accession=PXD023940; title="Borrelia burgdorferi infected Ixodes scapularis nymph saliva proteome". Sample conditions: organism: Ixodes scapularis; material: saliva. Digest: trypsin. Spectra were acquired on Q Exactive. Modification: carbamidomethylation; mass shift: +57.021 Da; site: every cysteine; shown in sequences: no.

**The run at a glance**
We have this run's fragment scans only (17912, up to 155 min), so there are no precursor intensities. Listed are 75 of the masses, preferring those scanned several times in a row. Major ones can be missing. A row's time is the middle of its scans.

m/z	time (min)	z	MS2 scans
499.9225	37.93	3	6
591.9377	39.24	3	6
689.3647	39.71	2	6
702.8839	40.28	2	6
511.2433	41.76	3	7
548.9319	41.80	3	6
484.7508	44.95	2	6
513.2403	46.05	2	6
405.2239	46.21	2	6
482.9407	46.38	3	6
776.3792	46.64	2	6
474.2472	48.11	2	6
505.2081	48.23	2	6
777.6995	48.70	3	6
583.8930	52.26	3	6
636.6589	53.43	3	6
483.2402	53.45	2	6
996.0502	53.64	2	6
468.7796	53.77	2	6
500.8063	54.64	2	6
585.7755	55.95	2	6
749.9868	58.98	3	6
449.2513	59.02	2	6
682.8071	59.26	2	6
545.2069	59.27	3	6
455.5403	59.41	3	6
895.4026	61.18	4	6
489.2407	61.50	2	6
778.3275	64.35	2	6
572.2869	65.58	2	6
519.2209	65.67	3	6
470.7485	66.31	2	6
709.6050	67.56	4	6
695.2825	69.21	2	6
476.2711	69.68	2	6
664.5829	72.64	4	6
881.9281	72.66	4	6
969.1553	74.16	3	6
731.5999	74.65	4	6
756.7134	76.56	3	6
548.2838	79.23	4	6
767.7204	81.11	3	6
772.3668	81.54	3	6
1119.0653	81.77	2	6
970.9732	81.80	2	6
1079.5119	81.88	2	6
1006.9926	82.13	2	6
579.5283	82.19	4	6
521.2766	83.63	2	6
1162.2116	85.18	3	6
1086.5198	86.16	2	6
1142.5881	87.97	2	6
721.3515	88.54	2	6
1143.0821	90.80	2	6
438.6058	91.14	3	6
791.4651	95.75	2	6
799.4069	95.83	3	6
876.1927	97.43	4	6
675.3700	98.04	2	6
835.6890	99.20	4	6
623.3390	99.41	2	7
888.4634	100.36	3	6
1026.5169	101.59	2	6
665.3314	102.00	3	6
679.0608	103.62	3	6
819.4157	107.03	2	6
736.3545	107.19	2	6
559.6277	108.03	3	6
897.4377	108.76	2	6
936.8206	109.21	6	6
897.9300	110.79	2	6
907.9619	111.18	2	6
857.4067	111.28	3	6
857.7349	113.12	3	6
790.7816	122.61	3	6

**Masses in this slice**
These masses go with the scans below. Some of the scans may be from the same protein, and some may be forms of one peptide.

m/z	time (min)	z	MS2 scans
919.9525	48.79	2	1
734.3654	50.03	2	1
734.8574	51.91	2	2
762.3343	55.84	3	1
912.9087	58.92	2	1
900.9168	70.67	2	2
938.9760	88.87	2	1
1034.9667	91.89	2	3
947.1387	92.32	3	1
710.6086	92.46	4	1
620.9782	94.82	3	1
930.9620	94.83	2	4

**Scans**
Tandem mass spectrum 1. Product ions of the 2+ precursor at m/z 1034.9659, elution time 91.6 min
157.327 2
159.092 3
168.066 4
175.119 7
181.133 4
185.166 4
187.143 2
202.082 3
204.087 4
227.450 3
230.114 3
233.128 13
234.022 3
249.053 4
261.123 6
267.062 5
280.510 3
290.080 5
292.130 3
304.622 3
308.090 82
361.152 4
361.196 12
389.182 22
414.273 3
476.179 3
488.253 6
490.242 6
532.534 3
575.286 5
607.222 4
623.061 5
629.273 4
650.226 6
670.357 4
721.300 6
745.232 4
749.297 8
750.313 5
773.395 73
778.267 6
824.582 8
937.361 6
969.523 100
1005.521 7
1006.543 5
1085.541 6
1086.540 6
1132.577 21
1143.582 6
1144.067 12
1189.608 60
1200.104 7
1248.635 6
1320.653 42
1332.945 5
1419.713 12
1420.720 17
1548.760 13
Sequence: AAMSCEVMGYPVPSVEWR
Estimated confidence: 99%
From: Putative kazal-type serine protease inhibitor domain protein (A0A4D5RBJ1)
Assigned peaks: 159.09 imm. W, 175.12 y1+, 233.13 int. YP-CO, 261.12 int. YP, 290.08 int. CE, 361.15 b4+, 361.20 y2+, 476.18 int. SCEV, 490.24 y3+, 650.23 b6+, 721.30 a7+, 749.30 b7+, 773.40 y6+, 937.36 b9+, 969.52 y8+, 1132.58 y9+, 1189.61 y10+, 1320.65 y11+, 1419.71 y12+, 1420.72 y12+ isotope, 1548.76 y13+

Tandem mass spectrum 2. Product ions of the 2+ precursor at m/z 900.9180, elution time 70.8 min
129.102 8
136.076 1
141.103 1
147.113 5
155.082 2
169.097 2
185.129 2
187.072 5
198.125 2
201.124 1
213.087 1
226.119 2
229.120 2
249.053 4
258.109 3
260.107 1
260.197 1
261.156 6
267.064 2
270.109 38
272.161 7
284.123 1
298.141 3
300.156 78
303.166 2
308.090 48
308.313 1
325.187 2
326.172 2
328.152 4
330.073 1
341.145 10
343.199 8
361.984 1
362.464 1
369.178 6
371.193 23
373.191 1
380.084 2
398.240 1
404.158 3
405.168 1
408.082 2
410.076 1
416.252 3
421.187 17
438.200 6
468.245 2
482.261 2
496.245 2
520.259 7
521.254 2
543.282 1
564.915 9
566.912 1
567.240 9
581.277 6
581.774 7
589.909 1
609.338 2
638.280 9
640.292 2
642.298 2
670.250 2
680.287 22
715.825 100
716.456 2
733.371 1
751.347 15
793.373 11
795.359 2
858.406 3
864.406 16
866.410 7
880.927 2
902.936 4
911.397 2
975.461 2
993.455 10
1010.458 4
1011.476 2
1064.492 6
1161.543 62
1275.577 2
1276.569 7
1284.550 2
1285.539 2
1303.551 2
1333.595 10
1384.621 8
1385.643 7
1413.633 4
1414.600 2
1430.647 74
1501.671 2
Sequence: ADLAPGDPAEALCVCNK
Estimated confidence: 99%
From: Putative kazal-type serine protease inhibitor domain protein (A0A4D5RBJ1)
Assigned peaks: 129.10 y1-H2O+, 141.10 int. AP-CO, 147.11 y1+, 155.08 int. PG, 169.10 int. AP, 185.13 int. LA, 187.07 b2+, 201.12 int. DL-CO, 213.09 int. DP, 226.12 int. APG, 229.12 int. DL, 260.11 int. CV, 261.16 y2+, 270.11 int. PGD, 272.16 a3+, 284.12 int. DPA, 298.14 int. PAE, 300.16 b3+, 341.15 int. APGD, 343.20 a4+, 369.18 int. PAEA, 371.19 b4+, 373.19 int. LCV, 404.16 y3-NH3+, 421.19 y3+, 438.20 int. PGDPA, 468.25 b5+, 482.26 int. PAEAL, 520.26 y4+, 567.24 int. PGDPAE, 581.28 y10++, 581.77 y10++ isotope, 640.29 b7+, 642.30 int. PAEALC, 680.29 y5+, 715.83 y13++, 751.35 y14++, 793.37 y6+, 864.41 y7+, 993.46 y8+, 1064.49 y9+, 1161.54 y10+, 1276.57 y11+, 1333.60 y12+, 1413.63 y13-NH3+, 1430.65 y13+, 1501.67 y14+

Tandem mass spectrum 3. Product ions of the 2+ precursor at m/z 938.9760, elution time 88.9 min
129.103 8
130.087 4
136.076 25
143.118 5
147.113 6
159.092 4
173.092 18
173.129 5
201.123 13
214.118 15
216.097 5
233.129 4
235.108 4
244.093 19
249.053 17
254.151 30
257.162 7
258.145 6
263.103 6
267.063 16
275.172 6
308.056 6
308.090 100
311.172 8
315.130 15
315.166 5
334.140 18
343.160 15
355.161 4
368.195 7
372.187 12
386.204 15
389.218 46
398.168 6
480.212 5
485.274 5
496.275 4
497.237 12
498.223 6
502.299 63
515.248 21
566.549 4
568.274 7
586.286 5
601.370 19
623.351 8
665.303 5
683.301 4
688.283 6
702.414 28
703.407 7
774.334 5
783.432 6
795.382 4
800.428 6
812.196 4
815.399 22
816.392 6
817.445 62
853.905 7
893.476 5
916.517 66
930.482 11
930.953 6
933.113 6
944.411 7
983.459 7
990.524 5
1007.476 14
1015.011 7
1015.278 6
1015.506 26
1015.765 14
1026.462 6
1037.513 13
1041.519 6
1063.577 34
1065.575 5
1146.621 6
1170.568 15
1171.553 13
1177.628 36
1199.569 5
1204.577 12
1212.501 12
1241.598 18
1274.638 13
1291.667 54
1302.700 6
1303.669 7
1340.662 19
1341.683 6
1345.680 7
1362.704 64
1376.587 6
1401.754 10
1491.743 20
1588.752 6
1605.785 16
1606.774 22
Sequence: ATVNEANNFVDTVLNQK
Estimated confidence: 99%
From: Putative salivary secreted protein (A0A4D5S7Y7)
Assigned peaks: 129.10 y1-H2O+, 130.09 y1-NH3+, 147.11 y1+, 173.09 b2+, 173.13 int. TV-CO, 201.12 int. TV, 214.12 int. VN, 216.10 int. NE-CO, 244.09 int. NE, 254.15 b3-H2O+, 257.16 y2-H2O+, 258.15 y2-NH3+, 275.17 y2+, 315.13 int. NEA, 315.17 int. TVN, 343.16 int. VNE, 368.20 b4-H2O+, 372.19 y3-NH3+, 386.20 b4+, 389.22 y3+, 485.27 y4-NH3+, 497.24 b5-H2O+, 498.22 b5-NH3+, 502.30 y4+, 515.25 b5+, 568.27 b6-H2O+, 586.29 b6+, 601.37 y5+, 683.30 b7-NH3+, 702.41 y6+, 817.45 y7+, 916.52 y8+, 944.41 b9-NH3+, 1063.58 y9+, 1177.63 y10+, 1274.64 y11-NH3+, 1291.67 y11+, 1345.68 y12-NH3+, 1362.70 y12+, 1491.74 y13+, 1588.75 y14-NH3+, 1605.79 y14+

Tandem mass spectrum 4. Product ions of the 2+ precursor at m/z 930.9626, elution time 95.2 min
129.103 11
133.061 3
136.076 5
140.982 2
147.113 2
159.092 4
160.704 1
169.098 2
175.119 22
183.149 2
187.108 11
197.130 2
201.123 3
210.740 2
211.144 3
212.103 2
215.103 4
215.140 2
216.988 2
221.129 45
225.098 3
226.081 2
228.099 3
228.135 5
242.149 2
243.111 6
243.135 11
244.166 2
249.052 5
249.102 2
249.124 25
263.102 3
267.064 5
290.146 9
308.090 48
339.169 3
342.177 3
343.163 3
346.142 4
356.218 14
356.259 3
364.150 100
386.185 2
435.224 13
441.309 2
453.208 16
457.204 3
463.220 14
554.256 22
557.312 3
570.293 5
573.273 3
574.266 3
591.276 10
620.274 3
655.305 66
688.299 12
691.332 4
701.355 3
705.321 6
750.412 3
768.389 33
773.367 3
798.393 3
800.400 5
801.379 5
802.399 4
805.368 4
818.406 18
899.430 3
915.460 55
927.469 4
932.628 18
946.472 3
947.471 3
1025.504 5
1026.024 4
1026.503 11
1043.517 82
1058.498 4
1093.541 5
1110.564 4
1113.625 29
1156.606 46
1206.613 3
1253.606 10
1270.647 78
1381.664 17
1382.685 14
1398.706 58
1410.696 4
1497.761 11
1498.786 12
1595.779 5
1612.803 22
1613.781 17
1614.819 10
Sequence: TFDVQNLQFITTYDR
Estimated confidence: 99%
From: Putative salivary secreted protein (A0A4D5S7Y7)
Assigned peaks: 136.08 imm. Y, 175.12 y1+, 187.11 int. DV-CO, 197.13 int. IT-H2O, 215.10 int. DV, 215.14 int. IT, 221.13 a2+, 228.14 int. VQ, 242.15 int. LQ, 243.11 int. QN, 249.12 b2+, 263.10 int. FD, 290.15 y2+, 342.18 int. VQN, 343.16 int. DVQ, 346.14 b3-H2O+, 364.15 b3+, 435.22 a4+, 453.21 y3+, 457.20 int. DVQN, 463.22 b4+, 554.26 y4+, 570.29 y9-NH3++, 573.27 b5-H2O+, 591.28 b5+, 655.31 y5+, 688.30 b6-NH3+, 705.32 b6+, 768.39 y6+, 798.39 y13-NH3++, 800.40 b7-H2O+, 801.38 b7-NH3+, 818.41 b7+, 915.46 y7+, 946.47 b8+, 947.47 b8+ isotope, 1025.50 y8-H2O+, 1026.50 y8-NH3+, 1043.52 y8+, 1093.54 b9+, 1156.61 y9+, 1206.61 b10+, 1253.61 y10-NH3+, 1270.65 y10+, 1381.66 y11-NH3+, 1398.71 y11+, 1497.76 y12+, 1595.78 y13-NH3+, 1612.80 y13+

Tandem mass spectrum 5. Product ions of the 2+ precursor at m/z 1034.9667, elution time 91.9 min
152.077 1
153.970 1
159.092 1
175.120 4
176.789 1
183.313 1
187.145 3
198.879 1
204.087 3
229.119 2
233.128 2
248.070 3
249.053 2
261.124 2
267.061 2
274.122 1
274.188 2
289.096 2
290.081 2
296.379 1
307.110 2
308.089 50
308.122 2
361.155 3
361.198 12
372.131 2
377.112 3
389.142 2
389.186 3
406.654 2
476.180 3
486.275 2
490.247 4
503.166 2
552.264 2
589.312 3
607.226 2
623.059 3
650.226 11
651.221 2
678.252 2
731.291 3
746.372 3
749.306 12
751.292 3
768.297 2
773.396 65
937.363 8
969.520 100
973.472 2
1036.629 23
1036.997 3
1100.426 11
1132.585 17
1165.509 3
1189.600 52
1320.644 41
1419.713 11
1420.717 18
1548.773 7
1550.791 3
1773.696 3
The same precursor as scan 1 and at about the same time. The peaks in common include scan 1's y3+, y6+, y8+, y9+, y10+, y11+, y12+ and y13+.
Sequence: AAMSCEVMGYPVPSVEWR
Estimated confidence: 99%
From: Putative kazal-type serine protease inhibitor domain protein (A0A4D5RBJ1)
Assigned peaks: 159.09 imm. W, 175.12 y1+, 229.12 int. EV, 233.13 int. YP-CO, 248.07 int. SC, 261.12 int. YP, 274.12 b3+, 290.08 int. CE, 361.16 b4+, 361.20 y2+, 377.11 int. SCE, 476.18 int. SCEV, 490.25 y3+, 589.31 y4+, 650.23 b6+, 731.29 b7-H2O+, 749.31 b7+, 773.40 y6+, 937.36 b9+, 969.52 y8+, 1100.43 b10+, 1132.59 y9+, 1189.60 y10+, 1320.64 y11+, 1419.71 y12+, 1420.72 y12+ isotope, 1548.77 y13+

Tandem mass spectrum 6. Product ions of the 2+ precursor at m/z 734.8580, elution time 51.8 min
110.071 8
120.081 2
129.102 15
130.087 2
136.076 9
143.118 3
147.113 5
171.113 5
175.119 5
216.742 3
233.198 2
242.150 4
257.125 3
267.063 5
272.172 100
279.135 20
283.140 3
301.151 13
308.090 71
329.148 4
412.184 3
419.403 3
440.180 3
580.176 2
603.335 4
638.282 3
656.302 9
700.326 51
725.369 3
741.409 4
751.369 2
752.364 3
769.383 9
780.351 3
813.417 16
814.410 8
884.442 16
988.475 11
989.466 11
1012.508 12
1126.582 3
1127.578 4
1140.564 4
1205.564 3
Sequence: GN(deam)GVQQALPTDDPR
Estimated confidence: 98%
From: Putative kazal-type serine protease inhibitor domain protein (A0A4D5RBJ1)
Assigned peaks: 175.12 y1+, 257.13 int. QQ, 272.17 y2+, 301.15 a4+, 329.15 b4+, 440.18 b5-NH3+, 638.28 b7-H2O+, 656.30 b7+, 700.33 y6+, 751.37 b8-H2O+, 752.36 b8-NH3+, 769.38 b8+, 813.42 y7+, 884.44 y8+, 1012.51 y9+, 1140.56 y10+

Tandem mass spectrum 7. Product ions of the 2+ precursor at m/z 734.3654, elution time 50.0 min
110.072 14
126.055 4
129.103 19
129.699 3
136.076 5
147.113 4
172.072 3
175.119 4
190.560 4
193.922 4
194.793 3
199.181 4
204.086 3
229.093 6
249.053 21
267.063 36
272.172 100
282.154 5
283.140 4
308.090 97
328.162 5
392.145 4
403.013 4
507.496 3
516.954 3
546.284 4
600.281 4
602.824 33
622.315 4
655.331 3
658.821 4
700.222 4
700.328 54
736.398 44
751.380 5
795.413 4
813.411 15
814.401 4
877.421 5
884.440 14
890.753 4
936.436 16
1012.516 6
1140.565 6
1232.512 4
Relative to scan 6, this peptide measures about 0.99 Da lighter. The peaks in common include that scan's y1+, y2+, y6+, y7+, y8+, y9+ and y10+. Moved by the same mass: that scan's b4+ to 328.16.
Sequence: GNGVQQALPTDDPR
Estimated confidence: 99%
From: Putative kazal-type serine protease inhibitor domain protein (A0A4D5RBJ1)
Assigned peaks: 172.07 b2+, 175.12 y1+, 229.09 b3+, 272.17 y2+, 328.16 b4+, 700.33 y6+, 751.38 b8-NH3+, 813.41 y7+, 884.44 y8+, 1012.52 y9+, 1140.57 y10+

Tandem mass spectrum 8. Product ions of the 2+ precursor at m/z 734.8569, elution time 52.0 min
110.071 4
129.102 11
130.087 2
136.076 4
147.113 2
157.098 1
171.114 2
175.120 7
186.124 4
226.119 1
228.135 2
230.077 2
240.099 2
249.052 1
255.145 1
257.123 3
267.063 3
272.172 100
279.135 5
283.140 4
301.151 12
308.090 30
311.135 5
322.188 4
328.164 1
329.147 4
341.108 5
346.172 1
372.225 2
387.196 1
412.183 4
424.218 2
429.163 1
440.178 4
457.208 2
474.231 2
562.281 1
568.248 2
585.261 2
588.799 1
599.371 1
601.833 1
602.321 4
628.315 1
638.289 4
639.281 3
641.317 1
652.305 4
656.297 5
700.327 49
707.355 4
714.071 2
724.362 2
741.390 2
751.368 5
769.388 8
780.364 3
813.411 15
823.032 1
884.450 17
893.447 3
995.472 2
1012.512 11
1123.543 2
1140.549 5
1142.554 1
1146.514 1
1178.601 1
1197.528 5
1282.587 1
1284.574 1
The same precursor as scan 6 and at about the same time. Recurring here: scan 6's b8+, y1+, y2+, y6+, y7+, y8+, y9+ and y10+.
Sequence: GN(deam)GVQQALPTDDPR
Estimated confidence: 98%
From: Putative kazal-type serine protease inhibitor domain protein (A0A4D5RBJ1)
Assigned peaks: 129.10 int. GV-CO, 157.10 int. GV, 175.12 y1+, 228.14 int. VQ, 230.08 b3+, 255.15 y2-NH3+, 257.12 int. QQ, 272.17 y2+, 301.15 a4+, 311.14 b4-H2O+, 328.16 int. QQA, 329.15 b4+, 387.20 y3+, 429.16 int. PTDD, 440.18 b5-NH3+, 457.21 b5+, 562.28 y10-NH3++, 585.26 b6+, 638.29 b7-H2O+, 639.28 b7-NH3+, 656.30 b7+, 700.33 y6+, 741.39 a8+, 751.37 b8-H2O+, 769.39 b8+, 813.41 y7+, 884.45 y8+, 995.47 y9-NH3+, 1012.51 y9+, 1123.54 y10-NH3+, 1140.55 y10+, 1197.53 b12+

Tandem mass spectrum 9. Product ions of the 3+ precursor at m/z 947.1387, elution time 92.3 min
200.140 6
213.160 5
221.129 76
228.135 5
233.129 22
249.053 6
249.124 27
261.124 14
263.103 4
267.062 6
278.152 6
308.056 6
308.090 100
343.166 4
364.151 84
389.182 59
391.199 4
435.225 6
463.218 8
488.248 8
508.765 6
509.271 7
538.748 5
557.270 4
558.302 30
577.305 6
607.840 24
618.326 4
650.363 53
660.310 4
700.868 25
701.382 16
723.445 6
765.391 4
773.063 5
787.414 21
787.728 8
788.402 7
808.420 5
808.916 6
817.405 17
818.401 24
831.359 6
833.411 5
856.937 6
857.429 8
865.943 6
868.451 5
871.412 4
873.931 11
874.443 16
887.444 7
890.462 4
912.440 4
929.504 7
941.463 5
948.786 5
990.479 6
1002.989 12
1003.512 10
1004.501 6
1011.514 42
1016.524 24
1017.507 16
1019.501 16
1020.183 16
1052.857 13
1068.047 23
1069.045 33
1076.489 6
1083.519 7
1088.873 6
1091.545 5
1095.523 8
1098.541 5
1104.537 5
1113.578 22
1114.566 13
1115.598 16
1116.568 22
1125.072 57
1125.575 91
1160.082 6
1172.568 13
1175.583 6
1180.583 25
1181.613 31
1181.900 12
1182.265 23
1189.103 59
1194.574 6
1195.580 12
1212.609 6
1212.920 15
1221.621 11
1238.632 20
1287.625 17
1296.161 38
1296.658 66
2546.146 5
Relative to scan 4, this peptide measures about 978.48 Da heavier. Recurring here: that scan's b2+, b3+, b4+ and b7+.
Sequence: TFDVQNLQFITTYDRELHLNTDR
Estimated confidence: 99%
From: Putative salivary secreted protein (A0A4D5S7Y7)
Assigned peaks: 221.13 a2+, 249.12 b2+, 364.15 b3+, 391.20 y3+, 435.23 a4+, 463.22 b4+, 577.31 y9++, 618.33 y5+, 817.41 y13++, 818.40 b7+, 868.45 y7+, 873.93 y14++, 941.46 p-NH3+++, 1002.99 y16-NH3++, 1011.51 y16++, 1068.05 y17++, 1076.49 b9-NH3+, 1116.57 y18-NH3++, 1125.07 y18++, 1125.58 y18++ isotope, 1180.58 y19-NH3++, 1189.10 y19++, 1238.63 y20++, 1287.63 y21-NH3++, 1296.16 y21++, 1296.66 y21++ isotope

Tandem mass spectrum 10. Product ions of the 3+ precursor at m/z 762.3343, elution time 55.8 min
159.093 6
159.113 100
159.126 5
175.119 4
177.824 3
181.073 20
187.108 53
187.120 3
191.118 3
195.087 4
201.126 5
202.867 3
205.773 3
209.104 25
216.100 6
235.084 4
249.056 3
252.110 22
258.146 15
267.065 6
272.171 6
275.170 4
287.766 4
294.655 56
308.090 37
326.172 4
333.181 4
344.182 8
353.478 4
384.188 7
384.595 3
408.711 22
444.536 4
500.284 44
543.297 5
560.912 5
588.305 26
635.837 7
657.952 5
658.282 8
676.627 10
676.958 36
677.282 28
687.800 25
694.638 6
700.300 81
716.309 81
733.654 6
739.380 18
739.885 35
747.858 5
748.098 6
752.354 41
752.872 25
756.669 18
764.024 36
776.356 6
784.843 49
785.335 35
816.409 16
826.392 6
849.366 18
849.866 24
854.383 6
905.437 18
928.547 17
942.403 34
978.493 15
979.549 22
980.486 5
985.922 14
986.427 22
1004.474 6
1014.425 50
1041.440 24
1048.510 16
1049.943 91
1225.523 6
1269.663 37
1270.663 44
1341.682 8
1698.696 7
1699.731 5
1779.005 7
Sequence: SVAGSWEHGPCGEDLDCRPR
Estimated confidence: 99%
From: Putative kazal-type serine protease inhibitor domain protein (A0A4D5RBJ1)
Assigned peaks: 159.09 imm. W, 159.11 a2+, 175.12 y1+, 187.11 b2+, 195.09 int. HG, 216.10 int. AGS, 258.15 b3+, 272.17 y2+, 294.66 y4++, 384.19 b5-H2O+, 408.71 y6++, 588.31 y4+, 687.80 y11++, 700.30 y18+++, 716.31 y12++, 756.67 p-NH3+++, 784.84 y13++, 816.41 y6+, 849.37 y14++, 849.87 y14++ isotope, 854.38 b8+, 942.40 y15++, 985.92 y16++, 986.43 y16++ isotope, 1014.43 y17++, 1041.44 y18-NH3++, 1049.94 y18++, 1225.52 b12+

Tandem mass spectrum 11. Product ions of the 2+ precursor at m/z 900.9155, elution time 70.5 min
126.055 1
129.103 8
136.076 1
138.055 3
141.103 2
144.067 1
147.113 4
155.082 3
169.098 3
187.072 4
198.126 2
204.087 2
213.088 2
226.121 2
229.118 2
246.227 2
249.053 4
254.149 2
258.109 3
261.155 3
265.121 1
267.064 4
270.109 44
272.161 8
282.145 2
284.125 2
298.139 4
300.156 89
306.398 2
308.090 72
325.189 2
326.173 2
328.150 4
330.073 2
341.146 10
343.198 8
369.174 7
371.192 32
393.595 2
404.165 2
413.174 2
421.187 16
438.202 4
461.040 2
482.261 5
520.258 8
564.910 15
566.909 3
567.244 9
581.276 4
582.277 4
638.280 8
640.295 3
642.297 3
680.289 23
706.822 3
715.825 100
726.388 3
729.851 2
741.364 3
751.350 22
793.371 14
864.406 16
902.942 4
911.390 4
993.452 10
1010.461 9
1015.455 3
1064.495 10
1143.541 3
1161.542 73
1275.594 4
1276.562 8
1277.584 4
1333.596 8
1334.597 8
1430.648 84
The same precursor as scan 2 and at about the same time. The peaks in common include scan 2's y9+, y10+, y10++, y11+, y12+, y13+, y13++ and y14++.
Sequence: ADLAPGDPAEALCVCNK
Estimated confidence: 99%
From: Putative kazal-type serine protease inhibitor domain protein (A0A4D5RBJ1)
Assigned peaks: 129.10 y1-H2O+, 141.10 int. AP-CO, 147.11 y1+, 155.08 int. PG, 169.10 int. AP, 187.07 b2+, 213.09 int. DP, 226.12 int. APG, 229.12 int. DL, 261.16 y2+, 270.11 int. PGD, 272.16 a3+, 282.15 b3-H2O+, 284.13 int. DPA, 298.14 int. PAE, 300.16 b3+, 341.15 int. APGD, 343.20 a4+, 371.19 b4+, 404.17 y3-NH3+, 421.19 y3+, 438.20 int. PGDPA, 482.26 int. PAEAL, 520.26 y4+, 567.24 int. PGDPAE, 581.28 y10++, 640.30 b7+, 642.30 int. PAEALC, 680.29 y5+, 706.82 y13-H2O++, 715.83 y13++, 751.35 y14++, 793.37 y6+, 864.41 y7+, 993.45 y8+, 1064.50 y9+, 1143.54 y10-H2O+, 1161.54 y10+, 1276.56 y11+, 1333.60 y12+, 1334.60 y12+ isotope, 1430.65 y13+

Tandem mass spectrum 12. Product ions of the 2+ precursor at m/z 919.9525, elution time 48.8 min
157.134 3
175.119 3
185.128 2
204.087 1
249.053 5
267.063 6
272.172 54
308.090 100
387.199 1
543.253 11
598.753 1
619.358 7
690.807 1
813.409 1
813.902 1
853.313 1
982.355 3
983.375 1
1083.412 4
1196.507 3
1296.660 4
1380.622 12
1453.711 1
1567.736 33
Relative to scan 6, the neutral mass is about 370.19 Da heavier. Shared peaks include scan 6's y1+, y2+ and y7+.
Sequence: VDRGN(deam)GVQQALPTDDPR
Estimated confidence: 90%
From: Putative kazal-type serine protease inhibitor domain protein (A0A4D5RBJ1)
Assigned peaks: 157.13 int. AL-CO, 175.12 y1+, 185.13 int. AL, 272.17 y2+, 387.20 y3+, 543.25 b5+, 813.41 y7+, 1296.66 y12+, 1567.74 b15+

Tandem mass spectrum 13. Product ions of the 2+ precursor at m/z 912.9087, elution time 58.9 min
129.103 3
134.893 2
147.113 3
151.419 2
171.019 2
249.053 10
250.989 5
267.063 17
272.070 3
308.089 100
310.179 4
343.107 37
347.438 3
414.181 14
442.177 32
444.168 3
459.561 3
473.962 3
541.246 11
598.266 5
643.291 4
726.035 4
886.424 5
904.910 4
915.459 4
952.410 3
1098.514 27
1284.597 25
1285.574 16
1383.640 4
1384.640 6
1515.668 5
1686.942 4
Sequence: (pyro)-QCAVVGEPDRPCYYK
Estimated confidence: 99%
From: Uncharacterized protein (Q4PM28)
Assigned peaks: 129.10 y1-H2O+, 147.11 y1+, 272.07 b2+, 310.18 y2+, 343.11 b3+, 414.18 a4+, 442.18 b4+, 541.25 b5+, 598.27 b6+, 886.42 y6+, 1098.51 y8+, 1383.64 y11+, 1384.64 y11+ isotope

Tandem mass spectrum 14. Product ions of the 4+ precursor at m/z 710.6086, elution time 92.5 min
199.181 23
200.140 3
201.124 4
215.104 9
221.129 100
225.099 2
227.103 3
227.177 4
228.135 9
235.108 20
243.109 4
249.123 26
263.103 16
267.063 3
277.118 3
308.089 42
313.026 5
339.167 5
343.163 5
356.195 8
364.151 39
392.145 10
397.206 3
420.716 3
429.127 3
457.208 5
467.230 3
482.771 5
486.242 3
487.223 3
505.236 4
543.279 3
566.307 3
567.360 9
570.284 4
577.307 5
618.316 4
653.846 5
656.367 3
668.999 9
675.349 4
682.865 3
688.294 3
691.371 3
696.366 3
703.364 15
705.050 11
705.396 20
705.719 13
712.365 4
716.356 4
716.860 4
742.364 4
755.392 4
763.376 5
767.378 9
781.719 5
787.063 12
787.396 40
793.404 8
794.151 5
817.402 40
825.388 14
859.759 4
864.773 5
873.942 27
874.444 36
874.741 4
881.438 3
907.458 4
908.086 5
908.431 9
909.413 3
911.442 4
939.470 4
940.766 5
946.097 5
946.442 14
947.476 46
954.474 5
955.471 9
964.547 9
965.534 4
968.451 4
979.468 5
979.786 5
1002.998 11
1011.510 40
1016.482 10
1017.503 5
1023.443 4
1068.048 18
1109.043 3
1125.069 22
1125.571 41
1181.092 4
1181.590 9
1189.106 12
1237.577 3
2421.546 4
The same neutral mass as scan 9, at another charge and at about the same time. Shared peaks include that scan's y5+, y9++, y13++, y14++, y16++, y17++, y18++ and y19++.
Sequence: TFDVQNLQFITTYDRELHLNTDR
Estimated confidence: 99%
From: Putative salivary secreted protein (A0A4D5S7Y7)
Assigned peaks: 221.13 a2+, 249.12 b2+, 343.16 int. DVQ, 356.20 int. QNL, 364.15 b3+, 487.22 y4-H2O+, 505.24 y4+, 577.31 y9++, 618.32 y5+, 688.29 b6-NH3+, 712.37 y17+++, 716.36 y11++, 716.86 y11++ isotope, 755.39 y6+, 817.40 y13++, 873.94 y14++, 874.44 y14++ isotope, 947.48 y15++, 1003.00 y16-NH3++, 1011.51 y16++, 1068.05 y17++, 1125.07 y18++, 1125.57 y18++ isotope, 1189.11 y19++

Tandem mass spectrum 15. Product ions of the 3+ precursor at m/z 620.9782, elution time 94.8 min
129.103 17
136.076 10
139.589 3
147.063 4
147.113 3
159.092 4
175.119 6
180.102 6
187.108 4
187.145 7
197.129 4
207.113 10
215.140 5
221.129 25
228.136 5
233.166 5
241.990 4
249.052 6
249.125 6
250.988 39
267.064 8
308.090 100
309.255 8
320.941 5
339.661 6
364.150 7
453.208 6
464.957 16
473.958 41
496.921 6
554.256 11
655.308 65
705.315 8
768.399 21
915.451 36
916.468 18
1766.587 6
The same neutral mass as scan 4, at another charge and at about the same time. Shared peaks include that scan's b3+, b6+, y1+, y3+, y4+, y5+, y6+ and y7+.
Sequence: TFDVQNLQFITTYDR
Estimated confidence: 99%
From: Putative salivary secreted protein (A0A4D5S7Y7)
Assigned peaks: 136.08 imm. Y, 175.12 y1+, 221.13 a2+, 249.13 b2+, 364.15 b3+, 453.21 y3+, 554.26 y4+, 655.31 y5+, 705.32 b6+, 768.40 y6+, 915.45 y7+

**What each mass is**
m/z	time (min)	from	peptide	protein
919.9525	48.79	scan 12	VDRGN(deam)GVQQALPTDDPR	Putative kazal-type serine protease inhibitor domain protein (A0A4D5RBJ1)
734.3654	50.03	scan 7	GNGVQQALPTDDPR	Putative kazal-type serine protease inhibitor domain protein (A0A4D5RBJ1)
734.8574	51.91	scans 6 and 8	GN(deam)GVQQALPTDDPR	Putative kazal-type serine protease inhibitor domain protein (A0A4D5RBJ1)
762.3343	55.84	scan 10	SVAGSWEHGPCGEDLDCRPR	Putative kazal-type serine protease inhibitor domain protein (A0A4D5RBJ1)
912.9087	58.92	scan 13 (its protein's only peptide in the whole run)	(pyro)-QCAVVGEPDRPCYYK	Uncharacterized protein (Q4PM28) (rests on one peptide)
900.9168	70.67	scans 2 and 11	ADLAPGDPAEALCVCNK	Putative kazal-type serine protease inhibitor domain protein (A0A4D5RBJ1)
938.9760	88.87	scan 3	ATVNEANNFVDTVLNQK	Putative salivary secreted protein (A0A4D5S7Y7)
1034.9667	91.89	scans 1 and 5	AAMSCEVMGYPVPSVEWR	Putative kazal-type serine protease inhibitor domain protein (A0A4D5RBJ1)
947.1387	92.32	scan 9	TFDVQNLQFITTYDRELHLNTDR	Putative salivary secreted protein (A0A4D5S7Y7)
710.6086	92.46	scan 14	TFDVQNLQFITTYDRELHLNTDR	Putative salivary secreted protein (A0A4D5S7Y7)
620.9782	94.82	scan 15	TFDVQNLQFITTYDR	Putative salivary secreted protein (A0A4D5S7Y7)
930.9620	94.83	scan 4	TFDVQNLQFITTYDR	Putative salivary secreted protein (A0A4D5S7Y7)

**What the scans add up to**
- Scans 1, 2, 5, 6, 7, 8, 10, 11 and 12: 5 peptides of Putative kazal-type serine protease inhibitor domain protein (A0A4D5RBJ1). These scans cover residues 63-99 and 157-191 of its 243 residues.
- Scans 3, 4, 9, 14 and 15: 3 peptides of Putative salivary secreted protein (A0A4D5S7Y7). These scans cover residues 18-34 and 158-180 of its 218 residues.